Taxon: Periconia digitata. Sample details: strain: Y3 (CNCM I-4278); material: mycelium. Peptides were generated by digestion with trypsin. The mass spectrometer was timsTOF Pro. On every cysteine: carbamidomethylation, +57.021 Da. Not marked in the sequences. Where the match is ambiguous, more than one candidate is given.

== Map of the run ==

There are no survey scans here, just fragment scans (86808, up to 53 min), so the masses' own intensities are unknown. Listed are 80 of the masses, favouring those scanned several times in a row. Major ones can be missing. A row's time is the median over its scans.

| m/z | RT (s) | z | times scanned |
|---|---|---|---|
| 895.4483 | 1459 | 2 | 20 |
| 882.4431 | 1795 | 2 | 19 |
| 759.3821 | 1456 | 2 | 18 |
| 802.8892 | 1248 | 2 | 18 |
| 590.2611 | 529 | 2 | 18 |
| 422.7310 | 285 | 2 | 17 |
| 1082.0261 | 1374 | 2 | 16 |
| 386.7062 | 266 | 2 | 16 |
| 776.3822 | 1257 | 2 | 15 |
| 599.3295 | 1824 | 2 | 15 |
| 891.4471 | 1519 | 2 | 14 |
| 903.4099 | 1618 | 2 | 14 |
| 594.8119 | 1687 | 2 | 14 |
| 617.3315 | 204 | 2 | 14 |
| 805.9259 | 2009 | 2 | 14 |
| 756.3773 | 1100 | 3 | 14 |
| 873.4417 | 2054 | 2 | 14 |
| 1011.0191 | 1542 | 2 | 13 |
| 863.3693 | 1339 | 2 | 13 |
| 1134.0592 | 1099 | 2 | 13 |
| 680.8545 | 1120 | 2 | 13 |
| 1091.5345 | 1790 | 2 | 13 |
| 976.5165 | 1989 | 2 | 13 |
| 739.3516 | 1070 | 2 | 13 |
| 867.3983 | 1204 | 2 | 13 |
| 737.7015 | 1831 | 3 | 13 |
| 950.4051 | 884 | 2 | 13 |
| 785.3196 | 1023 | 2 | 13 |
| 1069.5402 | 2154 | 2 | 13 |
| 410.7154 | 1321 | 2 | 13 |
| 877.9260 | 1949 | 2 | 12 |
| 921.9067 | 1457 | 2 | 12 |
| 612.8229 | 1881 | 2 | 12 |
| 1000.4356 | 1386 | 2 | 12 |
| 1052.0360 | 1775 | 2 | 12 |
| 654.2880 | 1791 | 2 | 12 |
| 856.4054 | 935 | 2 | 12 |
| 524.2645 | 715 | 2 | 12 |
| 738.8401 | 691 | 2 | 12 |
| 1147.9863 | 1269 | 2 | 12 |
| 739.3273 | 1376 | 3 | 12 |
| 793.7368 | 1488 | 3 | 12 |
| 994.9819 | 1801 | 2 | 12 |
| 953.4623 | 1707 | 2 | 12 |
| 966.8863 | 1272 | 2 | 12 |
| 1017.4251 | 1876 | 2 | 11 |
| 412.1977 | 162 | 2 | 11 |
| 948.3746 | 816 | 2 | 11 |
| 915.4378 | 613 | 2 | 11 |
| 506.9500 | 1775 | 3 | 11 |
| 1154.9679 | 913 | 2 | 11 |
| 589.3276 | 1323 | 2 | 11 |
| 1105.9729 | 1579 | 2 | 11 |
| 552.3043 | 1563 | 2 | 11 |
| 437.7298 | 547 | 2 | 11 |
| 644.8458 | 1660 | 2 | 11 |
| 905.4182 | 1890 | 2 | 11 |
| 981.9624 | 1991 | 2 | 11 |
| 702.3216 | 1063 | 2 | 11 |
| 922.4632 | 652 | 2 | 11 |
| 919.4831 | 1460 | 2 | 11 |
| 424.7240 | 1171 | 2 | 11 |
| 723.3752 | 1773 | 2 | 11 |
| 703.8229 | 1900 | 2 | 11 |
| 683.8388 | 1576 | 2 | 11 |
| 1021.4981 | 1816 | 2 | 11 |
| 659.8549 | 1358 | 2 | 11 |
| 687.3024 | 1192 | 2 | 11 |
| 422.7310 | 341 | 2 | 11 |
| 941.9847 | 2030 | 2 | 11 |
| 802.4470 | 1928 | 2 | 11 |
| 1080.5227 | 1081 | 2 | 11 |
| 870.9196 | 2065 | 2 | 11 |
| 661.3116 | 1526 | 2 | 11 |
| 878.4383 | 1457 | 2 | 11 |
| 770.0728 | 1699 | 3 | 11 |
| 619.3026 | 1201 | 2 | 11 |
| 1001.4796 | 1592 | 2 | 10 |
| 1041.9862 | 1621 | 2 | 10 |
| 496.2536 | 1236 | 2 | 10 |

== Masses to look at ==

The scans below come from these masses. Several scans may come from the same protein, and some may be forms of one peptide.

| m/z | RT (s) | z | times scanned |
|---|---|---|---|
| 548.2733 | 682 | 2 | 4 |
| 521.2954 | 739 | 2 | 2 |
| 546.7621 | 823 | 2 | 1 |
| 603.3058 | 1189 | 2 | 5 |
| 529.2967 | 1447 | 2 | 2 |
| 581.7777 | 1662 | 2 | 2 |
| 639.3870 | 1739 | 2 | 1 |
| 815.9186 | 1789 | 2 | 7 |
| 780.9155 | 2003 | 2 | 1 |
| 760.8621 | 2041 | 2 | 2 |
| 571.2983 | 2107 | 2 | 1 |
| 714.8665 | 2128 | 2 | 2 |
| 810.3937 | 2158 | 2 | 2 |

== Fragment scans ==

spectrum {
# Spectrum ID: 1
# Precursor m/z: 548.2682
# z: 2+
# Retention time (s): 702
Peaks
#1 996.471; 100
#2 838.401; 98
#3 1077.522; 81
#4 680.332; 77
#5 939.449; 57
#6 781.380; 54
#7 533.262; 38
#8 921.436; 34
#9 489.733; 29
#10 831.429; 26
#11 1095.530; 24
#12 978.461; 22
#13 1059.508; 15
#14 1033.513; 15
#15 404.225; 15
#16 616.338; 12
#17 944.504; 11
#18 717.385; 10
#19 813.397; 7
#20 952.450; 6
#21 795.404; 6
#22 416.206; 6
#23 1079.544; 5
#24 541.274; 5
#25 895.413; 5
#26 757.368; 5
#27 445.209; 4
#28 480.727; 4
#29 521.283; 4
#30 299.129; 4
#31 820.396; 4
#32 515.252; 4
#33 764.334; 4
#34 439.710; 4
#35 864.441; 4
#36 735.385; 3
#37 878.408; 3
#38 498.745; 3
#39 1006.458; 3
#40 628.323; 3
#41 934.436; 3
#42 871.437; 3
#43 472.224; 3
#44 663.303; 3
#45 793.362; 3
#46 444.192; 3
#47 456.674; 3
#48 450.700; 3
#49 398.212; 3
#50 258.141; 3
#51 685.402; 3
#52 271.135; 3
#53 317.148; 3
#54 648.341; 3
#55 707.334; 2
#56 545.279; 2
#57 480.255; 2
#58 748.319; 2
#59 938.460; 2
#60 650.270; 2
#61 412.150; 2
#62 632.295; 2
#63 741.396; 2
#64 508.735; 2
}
Call: VGTGTFETQR (secure)
Ion assignments: 404.225 (y3), 533.262 (y4), 680.332 (y5), 781.380 (y6), 838.401 (y7), 939.449 (y8), 996.471 (y9), 498.745 (y9++), 258.141 (b3), 416.206 (b5), 793.362 (b8), 921.436 (b9), 515.252 (y4-H2O), 663.303 (y5-NH3), 820.396 (y7-H2O), 978.461 (y9-H2O), 489.733 (y9-H2O++), 545.279 (b6-H2O), 1095.530 (p)

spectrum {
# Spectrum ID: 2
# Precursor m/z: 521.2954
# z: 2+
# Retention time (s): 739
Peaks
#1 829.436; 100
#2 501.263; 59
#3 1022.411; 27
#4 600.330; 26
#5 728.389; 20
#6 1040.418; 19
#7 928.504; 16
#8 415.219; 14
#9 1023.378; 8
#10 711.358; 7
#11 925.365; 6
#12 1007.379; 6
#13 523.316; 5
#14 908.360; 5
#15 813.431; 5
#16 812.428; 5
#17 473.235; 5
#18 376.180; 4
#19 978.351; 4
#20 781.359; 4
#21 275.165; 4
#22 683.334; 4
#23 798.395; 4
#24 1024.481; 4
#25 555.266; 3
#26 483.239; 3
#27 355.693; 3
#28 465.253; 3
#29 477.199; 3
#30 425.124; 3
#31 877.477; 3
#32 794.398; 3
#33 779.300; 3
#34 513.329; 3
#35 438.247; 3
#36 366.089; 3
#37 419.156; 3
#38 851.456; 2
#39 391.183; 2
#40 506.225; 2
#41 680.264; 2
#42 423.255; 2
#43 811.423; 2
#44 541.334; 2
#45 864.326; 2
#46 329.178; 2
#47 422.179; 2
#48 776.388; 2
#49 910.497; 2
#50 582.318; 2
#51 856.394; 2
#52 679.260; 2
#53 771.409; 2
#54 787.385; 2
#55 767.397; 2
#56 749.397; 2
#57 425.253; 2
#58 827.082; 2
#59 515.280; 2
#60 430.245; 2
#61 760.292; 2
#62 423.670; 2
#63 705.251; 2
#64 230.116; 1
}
Call: LVTQVPEQK (secure)
Ion assignments: 501.263 (y4), 600.330 (y5), 728.389 (y6), 829.436 (y7), 415.219 (y7++), 928.504 (y8), 541.334 (b5), 582.318 (y5-H2O), 711.358 (y6-NH3), 355.693 (y6-H2O++), 811.423 (y7-H2O), 910.497 (y8-H2O), 523.316 (b5-H2O), 877.477 (b8-H2O), 329.178 (internal VTQ)

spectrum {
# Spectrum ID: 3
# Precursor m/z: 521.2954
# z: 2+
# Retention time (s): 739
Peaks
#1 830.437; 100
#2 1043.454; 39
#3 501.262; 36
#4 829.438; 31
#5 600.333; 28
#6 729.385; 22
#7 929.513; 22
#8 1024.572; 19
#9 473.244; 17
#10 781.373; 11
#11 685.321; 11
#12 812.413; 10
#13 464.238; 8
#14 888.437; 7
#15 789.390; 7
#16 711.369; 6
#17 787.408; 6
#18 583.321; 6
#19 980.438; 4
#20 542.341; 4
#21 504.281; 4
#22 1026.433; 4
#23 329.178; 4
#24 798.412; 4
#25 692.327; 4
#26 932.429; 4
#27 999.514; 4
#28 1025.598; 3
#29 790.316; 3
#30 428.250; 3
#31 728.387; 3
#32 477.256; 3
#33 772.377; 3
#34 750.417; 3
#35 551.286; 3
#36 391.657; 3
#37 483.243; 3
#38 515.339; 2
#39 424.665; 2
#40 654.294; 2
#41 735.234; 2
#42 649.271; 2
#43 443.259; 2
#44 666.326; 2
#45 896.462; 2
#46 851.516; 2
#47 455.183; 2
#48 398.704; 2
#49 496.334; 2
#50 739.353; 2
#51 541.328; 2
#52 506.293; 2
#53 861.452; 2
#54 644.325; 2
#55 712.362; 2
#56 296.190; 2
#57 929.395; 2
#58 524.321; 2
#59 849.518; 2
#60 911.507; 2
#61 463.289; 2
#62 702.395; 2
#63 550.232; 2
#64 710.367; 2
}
The same precursor as scan 2 and at about the same time. Shared peaks include that scan's b5, y4, y5, y6 and y7.
Call: LVTQVPEQK (secure)
Ion assignments: 501.262 (y4), 600.333 (y5), 728.387 (y6), 829.438 (y7), 541.328 (b5), 483.243 (y4-H2O), 710.367 (y6-H2O), 711.369 (y6-NH3), 812.413 (y7-NH3), 296.190 (b3-H2O), 329.178 (internal VTQ)

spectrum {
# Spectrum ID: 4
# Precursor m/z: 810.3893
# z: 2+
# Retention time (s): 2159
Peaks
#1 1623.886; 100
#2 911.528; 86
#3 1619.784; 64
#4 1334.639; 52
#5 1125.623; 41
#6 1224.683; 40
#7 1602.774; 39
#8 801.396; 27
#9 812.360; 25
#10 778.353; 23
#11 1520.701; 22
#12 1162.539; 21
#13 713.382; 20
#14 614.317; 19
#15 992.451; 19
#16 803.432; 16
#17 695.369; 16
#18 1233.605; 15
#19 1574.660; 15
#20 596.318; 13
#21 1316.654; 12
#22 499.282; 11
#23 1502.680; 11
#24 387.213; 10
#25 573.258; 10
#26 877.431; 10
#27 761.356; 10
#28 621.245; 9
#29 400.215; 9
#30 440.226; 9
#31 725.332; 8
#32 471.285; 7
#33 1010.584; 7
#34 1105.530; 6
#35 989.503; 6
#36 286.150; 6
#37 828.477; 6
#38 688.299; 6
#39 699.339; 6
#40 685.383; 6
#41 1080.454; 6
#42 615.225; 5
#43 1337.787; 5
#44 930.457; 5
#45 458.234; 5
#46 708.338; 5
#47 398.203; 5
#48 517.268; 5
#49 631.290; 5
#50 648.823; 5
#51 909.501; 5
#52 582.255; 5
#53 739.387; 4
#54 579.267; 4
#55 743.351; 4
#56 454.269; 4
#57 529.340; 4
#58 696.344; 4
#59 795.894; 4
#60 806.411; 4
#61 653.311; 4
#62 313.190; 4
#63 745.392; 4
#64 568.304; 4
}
Call: VWTAGLDVFEEEPK (secure)
Ion assignments: 631.290 (y5), 778.353 (y6), 877.431 (y7), 992.451 (y8), 1105.530 (y9), 1162.539 (y10), 1233.605 (y11), 1334.639 (y12), 1520.701 (y13), 286.150 (b2), 458.234 (b4), 989.503 (b9), 573.258 (y10-NH3++), 1316.654 (y12-H2O), 1502.680 (y13-H2O), 440.226 (b4-H2O), 801.396 (p-H2O++), 1619.784 (p)

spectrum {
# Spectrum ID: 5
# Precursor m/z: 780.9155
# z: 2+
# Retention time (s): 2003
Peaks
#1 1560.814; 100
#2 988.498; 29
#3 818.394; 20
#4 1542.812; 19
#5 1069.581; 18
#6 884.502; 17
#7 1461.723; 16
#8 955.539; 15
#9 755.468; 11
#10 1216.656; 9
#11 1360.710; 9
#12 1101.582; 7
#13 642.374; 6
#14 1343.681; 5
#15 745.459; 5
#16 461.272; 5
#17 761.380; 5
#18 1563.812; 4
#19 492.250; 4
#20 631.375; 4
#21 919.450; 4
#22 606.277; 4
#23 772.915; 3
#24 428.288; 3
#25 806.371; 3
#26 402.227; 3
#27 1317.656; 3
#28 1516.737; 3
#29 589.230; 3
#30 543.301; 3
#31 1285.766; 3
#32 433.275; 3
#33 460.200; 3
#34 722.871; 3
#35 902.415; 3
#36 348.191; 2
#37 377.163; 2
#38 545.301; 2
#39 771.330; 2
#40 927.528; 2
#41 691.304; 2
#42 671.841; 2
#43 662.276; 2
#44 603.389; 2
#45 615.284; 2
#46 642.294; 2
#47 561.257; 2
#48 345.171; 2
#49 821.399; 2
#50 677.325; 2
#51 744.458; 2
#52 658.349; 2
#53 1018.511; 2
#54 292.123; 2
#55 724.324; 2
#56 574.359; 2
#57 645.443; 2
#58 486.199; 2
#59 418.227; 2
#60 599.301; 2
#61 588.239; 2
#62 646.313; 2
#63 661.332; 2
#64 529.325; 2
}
Call: VTGSFNAELVDALPK (secure)
Ion assignments: 428.288 (y4), 642.374 (y6), 755.468 (y7), 884.502 (y8), 955.539 (y9), 1069.581 (y10), 1216.656 (y11), 1360.710 (y13), 345.171 (b4), 492.250 (b5), 606.277 (b6), 677.325 (b7), 806.371 (b8), 919.450 (b9), 1018.511 (b10), 1317.656 (b13), 1343.681 (y13-NH3), 671.841 (y13-H2O++), 722.871 (y14-NH3++), 902.415 (b9-NH3), 1560.814 (p)

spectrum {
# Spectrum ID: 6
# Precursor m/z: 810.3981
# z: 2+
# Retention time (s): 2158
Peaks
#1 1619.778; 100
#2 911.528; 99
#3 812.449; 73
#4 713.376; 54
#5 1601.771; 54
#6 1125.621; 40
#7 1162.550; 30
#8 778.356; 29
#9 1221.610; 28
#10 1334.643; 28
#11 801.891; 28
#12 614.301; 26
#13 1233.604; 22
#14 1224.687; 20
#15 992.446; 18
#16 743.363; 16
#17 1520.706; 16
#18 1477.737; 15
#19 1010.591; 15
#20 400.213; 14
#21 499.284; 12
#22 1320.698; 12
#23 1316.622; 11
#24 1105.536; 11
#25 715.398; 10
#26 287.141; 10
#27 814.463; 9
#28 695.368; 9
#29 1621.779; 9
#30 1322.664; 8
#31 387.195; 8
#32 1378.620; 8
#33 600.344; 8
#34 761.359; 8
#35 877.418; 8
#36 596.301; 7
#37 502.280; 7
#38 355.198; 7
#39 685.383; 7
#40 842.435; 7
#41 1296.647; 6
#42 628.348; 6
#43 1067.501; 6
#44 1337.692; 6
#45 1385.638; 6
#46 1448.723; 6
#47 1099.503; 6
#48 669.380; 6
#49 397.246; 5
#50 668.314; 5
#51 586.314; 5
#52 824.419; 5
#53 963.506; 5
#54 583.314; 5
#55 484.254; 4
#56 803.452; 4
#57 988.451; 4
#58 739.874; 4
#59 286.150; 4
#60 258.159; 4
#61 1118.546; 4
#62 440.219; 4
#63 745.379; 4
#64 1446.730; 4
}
Same precursor as scan 4 and at about the same time. Recurring here: that scan's y6, y7, y8, y9, y10, y11, y12 and y13.
Call: VWTAGLDVFEEEPK (secure)
Ion assignments: 778.356 (y6), 877.418 (y7), 992.446 (y8), 1105.536 (y9), 1162.550 (y10), 1233.604 (y11), 1334.643 (y12), 1520.706 (y13), 286.150 (b2), 387.195 (b3), 628.348 (b6), 743.363 (b7), 842.435 (b8), 1118.546 (b10), 355.198 (y3-H2O), 1316.622 (y12-H2O), 440.219 (b4-H2O), 824.419 (b8-H2O), 258.159 (a2), 600.344 (a6), 801.891 (p-NH3++), 1619.778 (p)

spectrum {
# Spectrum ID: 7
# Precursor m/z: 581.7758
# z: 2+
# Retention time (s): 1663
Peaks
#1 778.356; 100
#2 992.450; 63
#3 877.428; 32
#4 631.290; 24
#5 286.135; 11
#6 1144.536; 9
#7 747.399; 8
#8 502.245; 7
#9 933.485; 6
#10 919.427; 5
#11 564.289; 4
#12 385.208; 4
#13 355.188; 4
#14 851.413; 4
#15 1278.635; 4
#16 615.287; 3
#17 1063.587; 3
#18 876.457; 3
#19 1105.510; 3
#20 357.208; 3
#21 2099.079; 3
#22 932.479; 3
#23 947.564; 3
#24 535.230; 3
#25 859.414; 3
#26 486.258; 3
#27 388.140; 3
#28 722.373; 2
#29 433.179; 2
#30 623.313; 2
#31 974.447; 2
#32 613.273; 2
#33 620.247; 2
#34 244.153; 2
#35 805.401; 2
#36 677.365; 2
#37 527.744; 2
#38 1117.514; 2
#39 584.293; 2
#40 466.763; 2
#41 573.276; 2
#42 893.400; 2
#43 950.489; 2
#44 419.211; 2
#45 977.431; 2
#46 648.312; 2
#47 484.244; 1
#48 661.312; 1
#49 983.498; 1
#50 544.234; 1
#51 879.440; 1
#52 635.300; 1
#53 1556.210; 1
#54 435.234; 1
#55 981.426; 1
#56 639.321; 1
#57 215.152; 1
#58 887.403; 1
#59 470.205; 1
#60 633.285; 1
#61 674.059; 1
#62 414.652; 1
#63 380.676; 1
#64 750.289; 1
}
Compared with scan 4, the neutral mass is about 457.23 Da lighter. The peaks in common include scan 4's y5, y6, y7 and y8.
Call: GLDVFEEEPK (secure)
Ion assignments: 502.245 (y4), 631.290 (y5), 778.356 (y6), 877.428 (y7), 992.450 (y8), 286.135 (b3), 385.208 (b4), 661.312 (b6), 355.188 (y3-H2O), 484.244 (y4-H2O), 613.273 (y5-H2O), 380.676 (y6-H2O++), 859.414 (y7-H2O), 974.447 (y8-H2O), 357.208 (a4), 573.276 (p-NH3++)

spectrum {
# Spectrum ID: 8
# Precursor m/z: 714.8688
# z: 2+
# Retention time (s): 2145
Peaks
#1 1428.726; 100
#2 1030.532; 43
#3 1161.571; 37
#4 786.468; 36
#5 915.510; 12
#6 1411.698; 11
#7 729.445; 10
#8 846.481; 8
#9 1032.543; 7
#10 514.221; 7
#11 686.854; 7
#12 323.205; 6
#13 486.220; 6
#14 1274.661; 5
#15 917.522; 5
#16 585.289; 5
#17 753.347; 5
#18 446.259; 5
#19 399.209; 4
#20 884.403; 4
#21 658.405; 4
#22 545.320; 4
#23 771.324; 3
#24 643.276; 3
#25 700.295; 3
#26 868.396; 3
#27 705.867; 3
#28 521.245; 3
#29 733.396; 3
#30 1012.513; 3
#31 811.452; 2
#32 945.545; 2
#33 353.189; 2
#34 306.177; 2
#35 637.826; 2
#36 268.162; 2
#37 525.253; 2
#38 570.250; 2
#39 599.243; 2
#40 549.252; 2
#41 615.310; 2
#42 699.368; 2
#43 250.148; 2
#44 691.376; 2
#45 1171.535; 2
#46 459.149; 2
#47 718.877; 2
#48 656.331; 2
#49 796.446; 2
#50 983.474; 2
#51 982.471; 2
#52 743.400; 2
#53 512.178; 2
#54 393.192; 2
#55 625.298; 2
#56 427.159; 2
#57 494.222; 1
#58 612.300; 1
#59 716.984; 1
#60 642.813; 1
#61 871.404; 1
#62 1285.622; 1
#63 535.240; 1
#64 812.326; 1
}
Call: GPLMDEGALVDALK (secure)
Ion assignments: 446.259 (y4), 545.320 (y5), 658.405 (y6), 729.445 (y7), 786.468 (y8), 915.510 (y9), 1030.532 (y10), 1161.571 (y11), 1274.661 (y12), 637.826 (y12++), 268.162 (b3), 399.209 (b4), 514.221 (b5), 643.276 (b6), 700.295 (b7), 771.324 (b8), 884.403 (b9), 983.474 (b10), 1012.513 (y10-H2O), 250.148 (b3-H2O), 705.867 (p-H2O++), 1428.726 (p)

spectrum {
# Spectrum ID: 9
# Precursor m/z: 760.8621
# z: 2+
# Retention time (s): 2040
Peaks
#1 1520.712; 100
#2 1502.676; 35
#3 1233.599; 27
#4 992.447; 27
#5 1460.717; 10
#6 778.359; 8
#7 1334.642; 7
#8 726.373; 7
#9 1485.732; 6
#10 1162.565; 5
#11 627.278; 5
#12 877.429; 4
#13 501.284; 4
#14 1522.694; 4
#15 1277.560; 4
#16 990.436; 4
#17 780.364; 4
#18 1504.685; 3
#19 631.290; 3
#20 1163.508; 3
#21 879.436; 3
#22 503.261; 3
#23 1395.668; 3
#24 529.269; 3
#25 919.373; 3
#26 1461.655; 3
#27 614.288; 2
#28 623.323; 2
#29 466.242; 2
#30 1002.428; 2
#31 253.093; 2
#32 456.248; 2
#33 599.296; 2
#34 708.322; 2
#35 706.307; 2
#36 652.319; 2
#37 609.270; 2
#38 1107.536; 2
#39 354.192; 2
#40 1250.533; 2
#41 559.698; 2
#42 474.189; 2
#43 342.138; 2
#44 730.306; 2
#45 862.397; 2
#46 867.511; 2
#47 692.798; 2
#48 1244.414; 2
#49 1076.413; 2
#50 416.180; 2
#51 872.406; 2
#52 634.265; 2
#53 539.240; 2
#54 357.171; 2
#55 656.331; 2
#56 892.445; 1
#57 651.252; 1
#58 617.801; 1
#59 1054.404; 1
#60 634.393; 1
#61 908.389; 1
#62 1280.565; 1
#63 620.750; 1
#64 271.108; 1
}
Compared with scan 4, the neutral mass is about 99.05 Da lighter. Shared peaks include scan 4's y5, y6, y7, y8, y10, y11 and y12.
Call: WTAGLDVFEEEPK (secure)
Ion assignments: 631.290 (y5), 778.359 (y6), 877.429 (y7), 992.447 (y8), 1162.565 (y10), 1233.599 (y11), 1334.642 (y12), 529.269 (b5), 1277.560 (b11), 1520.712 (p)

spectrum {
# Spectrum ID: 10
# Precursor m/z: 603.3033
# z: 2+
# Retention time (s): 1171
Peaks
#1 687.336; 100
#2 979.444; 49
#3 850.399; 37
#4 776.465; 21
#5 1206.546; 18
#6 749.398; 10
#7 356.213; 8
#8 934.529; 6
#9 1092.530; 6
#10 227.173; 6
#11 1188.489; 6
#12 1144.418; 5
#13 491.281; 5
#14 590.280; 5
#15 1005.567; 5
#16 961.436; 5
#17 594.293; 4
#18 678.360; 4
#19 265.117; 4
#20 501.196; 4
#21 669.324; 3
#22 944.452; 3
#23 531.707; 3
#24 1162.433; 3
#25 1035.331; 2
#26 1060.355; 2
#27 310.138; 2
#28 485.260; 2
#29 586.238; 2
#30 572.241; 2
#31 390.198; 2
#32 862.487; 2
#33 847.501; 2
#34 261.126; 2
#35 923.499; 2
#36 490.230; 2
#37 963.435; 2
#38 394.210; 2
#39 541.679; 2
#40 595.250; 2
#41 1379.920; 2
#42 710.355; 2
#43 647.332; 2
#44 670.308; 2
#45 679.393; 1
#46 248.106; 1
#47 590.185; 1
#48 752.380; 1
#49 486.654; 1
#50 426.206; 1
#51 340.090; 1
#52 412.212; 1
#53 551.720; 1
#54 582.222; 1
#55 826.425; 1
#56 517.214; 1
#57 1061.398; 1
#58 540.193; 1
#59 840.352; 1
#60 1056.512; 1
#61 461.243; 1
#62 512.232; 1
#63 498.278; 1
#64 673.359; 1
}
Call: LLEYPEAGGTR (secure)
Ion assignments: 461.243 (y5), 590.280 (y6), 687.336 (y7), 850.399 (y8), 979.444 (y9), 490.230 (y9++), 1092.530 (y10), 227.173 (b2), 356.213 (b3), 669.324 (y7-H2O), 670.308 (y7-NH3), 961.436 (y9-H2O), 594.293 (p-H2O++)
Likely also present: SIASAPPQPPIK, 2+, precursor 603.34. Ions: 776.465 (y7), 847.501 (y8), 934.529 (y9), 1005.567 (y10)

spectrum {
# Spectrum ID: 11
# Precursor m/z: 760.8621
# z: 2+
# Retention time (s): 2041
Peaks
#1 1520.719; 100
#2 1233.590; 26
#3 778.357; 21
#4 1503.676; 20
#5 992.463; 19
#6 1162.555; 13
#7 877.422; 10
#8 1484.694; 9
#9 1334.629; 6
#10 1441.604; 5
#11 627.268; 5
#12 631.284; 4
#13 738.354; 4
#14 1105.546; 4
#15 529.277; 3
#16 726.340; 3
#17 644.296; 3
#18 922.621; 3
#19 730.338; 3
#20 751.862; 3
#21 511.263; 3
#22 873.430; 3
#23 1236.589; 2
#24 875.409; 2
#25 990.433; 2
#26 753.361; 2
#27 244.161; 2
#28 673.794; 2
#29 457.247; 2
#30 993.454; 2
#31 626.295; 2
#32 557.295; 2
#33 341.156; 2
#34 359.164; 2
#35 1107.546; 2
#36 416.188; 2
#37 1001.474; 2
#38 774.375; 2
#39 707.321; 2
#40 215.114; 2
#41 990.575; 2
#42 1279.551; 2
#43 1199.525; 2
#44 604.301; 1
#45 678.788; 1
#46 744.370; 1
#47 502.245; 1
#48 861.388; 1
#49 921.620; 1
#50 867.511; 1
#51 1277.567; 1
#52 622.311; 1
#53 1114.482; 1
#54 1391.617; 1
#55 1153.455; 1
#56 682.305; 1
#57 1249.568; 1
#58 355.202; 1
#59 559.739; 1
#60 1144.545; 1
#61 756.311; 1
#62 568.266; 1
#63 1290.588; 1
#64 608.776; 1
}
The same precursor as scan 9 and at about the same time. Shared peaks include that scan's b11, y5, y6, y7, y8, y10, y11 and y12.
Call: WTAGLDVFEEEPK (secure)
Ion assignments: 244.161 (y2), 502.245 (y4), 631.284 (y5), 778.357 (y6), 877.422 (y7), 992.463 (y8), 1105.546 (y9), 1162.555 (y10), 1233.590 (y11), 1334.629 (y12), 359.164 (b3), 416.188 (b4), 529.277 (b5), 644.296 (b6), 1277.567 (b11), 355.202 (y3-H2O), 1144.545 (y10-H2O), 608.776 (y11-NH3++), 341.156 (b3-H2O), 511.263 (b5-H2O), 626.295 (b6-H2O), 1001.474 (b9-H2O), 1249.568 (a11), 751.862 (p-H2O++), 1520.719 (p)

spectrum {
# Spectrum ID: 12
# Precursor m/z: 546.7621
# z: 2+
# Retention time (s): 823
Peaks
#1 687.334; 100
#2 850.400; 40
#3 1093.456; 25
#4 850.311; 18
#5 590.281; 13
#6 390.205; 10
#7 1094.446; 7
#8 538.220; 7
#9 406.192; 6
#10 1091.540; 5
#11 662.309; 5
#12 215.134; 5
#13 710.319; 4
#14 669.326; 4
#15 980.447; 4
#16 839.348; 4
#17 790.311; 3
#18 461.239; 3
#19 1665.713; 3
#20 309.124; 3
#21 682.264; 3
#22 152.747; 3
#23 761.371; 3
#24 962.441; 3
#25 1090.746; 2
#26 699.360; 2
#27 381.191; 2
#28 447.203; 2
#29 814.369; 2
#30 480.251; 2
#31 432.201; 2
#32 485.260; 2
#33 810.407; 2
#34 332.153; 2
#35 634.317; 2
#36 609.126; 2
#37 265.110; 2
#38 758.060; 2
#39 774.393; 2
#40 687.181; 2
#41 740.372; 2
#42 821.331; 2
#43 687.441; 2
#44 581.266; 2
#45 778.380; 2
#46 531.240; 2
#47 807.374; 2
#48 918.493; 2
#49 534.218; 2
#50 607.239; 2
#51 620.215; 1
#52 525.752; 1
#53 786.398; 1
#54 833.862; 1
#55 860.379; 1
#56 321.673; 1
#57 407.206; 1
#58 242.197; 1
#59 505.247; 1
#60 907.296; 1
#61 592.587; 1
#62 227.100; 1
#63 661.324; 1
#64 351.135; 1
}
Against scan 10, this peptide measures about 113.08 Da lighter. Shared peaks include scan 10's y5, y6, y7 and y8.
Call: LEYPEAGGTR (secure)
Ion assignments: 390.205 (y4), 461.239 (y5), 590.281 (y6), 687.334 (y7), 850.400 (y8), 406.192 (b3), 669.326 (y7-H2O), 215.134 (a2), 227.100 (internal PE)

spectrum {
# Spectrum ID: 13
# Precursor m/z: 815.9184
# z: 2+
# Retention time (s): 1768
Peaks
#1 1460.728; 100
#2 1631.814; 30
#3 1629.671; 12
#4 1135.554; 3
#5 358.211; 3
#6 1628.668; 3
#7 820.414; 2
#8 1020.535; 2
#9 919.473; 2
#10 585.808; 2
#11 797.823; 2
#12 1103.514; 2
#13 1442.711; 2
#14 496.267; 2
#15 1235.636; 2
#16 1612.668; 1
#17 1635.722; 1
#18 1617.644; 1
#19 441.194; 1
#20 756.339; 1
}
Call: unassigned

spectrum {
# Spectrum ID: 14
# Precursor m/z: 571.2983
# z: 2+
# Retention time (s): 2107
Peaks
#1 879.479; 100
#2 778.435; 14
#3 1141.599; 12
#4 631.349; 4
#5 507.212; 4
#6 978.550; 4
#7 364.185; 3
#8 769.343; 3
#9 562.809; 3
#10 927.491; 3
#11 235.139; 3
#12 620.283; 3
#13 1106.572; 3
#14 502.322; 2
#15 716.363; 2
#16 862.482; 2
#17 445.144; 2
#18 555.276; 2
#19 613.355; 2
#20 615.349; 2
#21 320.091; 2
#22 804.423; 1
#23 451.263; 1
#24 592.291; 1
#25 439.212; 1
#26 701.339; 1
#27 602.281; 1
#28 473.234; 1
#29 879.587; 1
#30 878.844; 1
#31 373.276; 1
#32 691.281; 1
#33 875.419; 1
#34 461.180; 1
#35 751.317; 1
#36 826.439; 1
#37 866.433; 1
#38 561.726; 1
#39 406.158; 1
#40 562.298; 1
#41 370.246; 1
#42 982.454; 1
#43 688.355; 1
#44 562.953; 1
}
Call: YVTFEELLK (probable)
Ion assignments: 373.276 (y3), 502.322 (y4), 778.435 (y6), 879.479 (y7), 978.550 (y8), 364.185 (b3), 769.343 (b6), 613.355 (y5-H2O), 751.317 (b6-H2O), 562.298 (p-H2O++), 406.158 (internal FEE)

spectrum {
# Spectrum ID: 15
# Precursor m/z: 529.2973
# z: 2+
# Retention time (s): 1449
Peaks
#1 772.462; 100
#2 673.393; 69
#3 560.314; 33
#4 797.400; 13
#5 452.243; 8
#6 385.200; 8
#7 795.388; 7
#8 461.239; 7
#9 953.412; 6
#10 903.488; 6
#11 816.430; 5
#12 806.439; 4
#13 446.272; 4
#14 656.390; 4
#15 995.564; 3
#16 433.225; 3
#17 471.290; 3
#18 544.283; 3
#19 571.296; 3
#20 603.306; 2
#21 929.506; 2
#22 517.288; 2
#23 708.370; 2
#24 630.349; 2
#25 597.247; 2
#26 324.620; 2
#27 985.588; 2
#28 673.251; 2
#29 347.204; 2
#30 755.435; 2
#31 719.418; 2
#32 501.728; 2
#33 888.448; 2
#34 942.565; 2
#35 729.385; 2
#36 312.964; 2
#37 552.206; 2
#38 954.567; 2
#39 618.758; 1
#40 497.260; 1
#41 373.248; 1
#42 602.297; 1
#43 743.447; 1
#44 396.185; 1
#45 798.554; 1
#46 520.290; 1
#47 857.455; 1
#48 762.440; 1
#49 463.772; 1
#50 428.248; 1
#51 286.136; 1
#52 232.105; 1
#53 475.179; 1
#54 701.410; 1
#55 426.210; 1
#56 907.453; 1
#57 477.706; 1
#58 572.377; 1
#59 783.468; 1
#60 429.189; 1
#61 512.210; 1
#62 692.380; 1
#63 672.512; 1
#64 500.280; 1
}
Call: DGIVIVNTAR (secure)
Ion assignments: 347.204 (y3), 461.239 (y4), 560.314 (y5), 673.393 (y6), 772.462 (y7), 942.565 (y9), 286.136 (b3), 385.200 (b4), 755.435 (y7-NH3), 520.290 (p-H2O++), 428.248 (internal IVNT)

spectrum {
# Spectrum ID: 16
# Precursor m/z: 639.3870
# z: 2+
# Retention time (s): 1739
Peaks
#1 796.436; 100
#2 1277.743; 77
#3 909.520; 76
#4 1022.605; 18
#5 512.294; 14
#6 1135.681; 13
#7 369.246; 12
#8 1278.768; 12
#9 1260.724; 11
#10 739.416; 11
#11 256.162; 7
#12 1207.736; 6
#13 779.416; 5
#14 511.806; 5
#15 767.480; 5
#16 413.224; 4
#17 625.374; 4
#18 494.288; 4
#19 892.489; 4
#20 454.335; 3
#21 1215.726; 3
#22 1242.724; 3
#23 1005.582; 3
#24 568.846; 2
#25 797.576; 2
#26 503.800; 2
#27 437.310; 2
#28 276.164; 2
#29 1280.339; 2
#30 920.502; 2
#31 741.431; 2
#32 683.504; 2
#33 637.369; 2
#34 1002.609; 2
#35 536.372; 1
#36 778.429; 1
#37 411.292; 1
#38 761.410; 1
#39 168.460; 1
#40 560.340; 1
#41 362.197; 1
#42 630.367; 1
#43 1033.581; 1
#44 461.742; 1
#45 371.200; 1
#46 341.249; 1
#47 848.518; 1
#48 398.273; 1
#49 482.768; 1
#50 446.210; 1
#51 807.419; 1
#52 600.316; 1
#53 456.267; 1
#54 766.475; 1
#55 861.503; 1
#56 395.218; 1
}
Call: AALLIGNLVHTR (secure)
Ion assignments: 276.164 (y2), 413.224 (y3), 512.294 (y4), 625.374 (y5), 739.416 (y6), 796.436 (y7), 909.520 (y8), 1022.605 (y9), 511.806 (y9++), 1135.681 (y10), 256.162 (b3), 369.246 (b4), 766.475 (b8), 1002.609 (b10), 395.218 (y3-H2O), 494.288 (y4-H2O), 778.429 (y7-H2O), 779.416 (y7-NH3), 892.489 (y8-NH3), 1005.582 (y9-NH3), 848.518 (b9-NH3), 411.292 (internal ALLI)

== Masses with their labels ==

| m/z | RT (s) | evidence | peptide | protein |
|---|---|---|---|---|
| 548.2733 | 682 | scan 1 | VGTGTFETQR | Hydroxyphenylpyruvate reductase (A0A9W4XUH6) |
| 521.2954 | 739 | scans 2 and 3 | LVTQVPEQK | Hydroxyphenylpyruvate reductase (A0A9W4XUH6) |
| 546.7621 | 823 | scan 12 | LEYPEAGGTR | Hydroxyphenylpyruvate reductase (A0A9W4XUH6) |
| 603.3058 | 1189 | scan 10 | LLEYPEAGGTR | Hydroxyphenylpyruvate reductase (A0A9W4XUH6) |
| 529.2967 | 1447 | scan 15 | DGIVIVNTAR | Hydroxyphenylpyruvate reductase (A0A9W4XUH6) |
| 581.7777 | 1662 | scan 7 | GLDVFEEEPK | Hydroxyphenylpyruvate reductase (A0A9W4XUH6) |
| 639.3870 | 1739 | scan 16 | AALLIGNLVHTR | Hydroxyphenylpyruvate reductase (A0A9W4XUH6) |
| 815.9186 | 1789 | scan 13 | unknown | - |
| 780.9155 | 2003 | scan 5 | VTGSFNAELVDALPK | Hydroxyphenylpyruvate reductase (A0A9W4XUH6) |
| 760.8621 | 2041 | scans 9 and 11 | WTAGLDVFEEEPK | Hydroxyphenylpyruvate reductase (A0A9W4XUH6) |
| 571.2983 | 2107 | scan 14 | YVTFEELLK | Hydroxyphenylpyruvate reductase (A0A9W4XUH6) |
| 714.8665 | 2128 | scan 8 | GPLMDEGALVDALK | Hydroxyphenylpyruvate reductase (A0A9W4XUH6) |
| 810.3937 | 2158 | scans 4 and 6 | VWTAGLDVFEEEPK | Hydroxyphenylpyruvate reductase (A0A9W4XUH6) |

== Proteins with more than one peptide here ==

- Scans 1, 2, 3, 4, 5, 6, 7, 8, 9, 10, 11, 12, 14, 15 and 16: 12 peptides of Hydroxyphenylpyruvate reductase (PDIGIT_LOCUS14311, A0A9W4XUH6). These scans cover residues 5-16, 30-40, 67-81, 202-210, 239-262, 266-279, 296-305 and 324-332 of its 338 residues.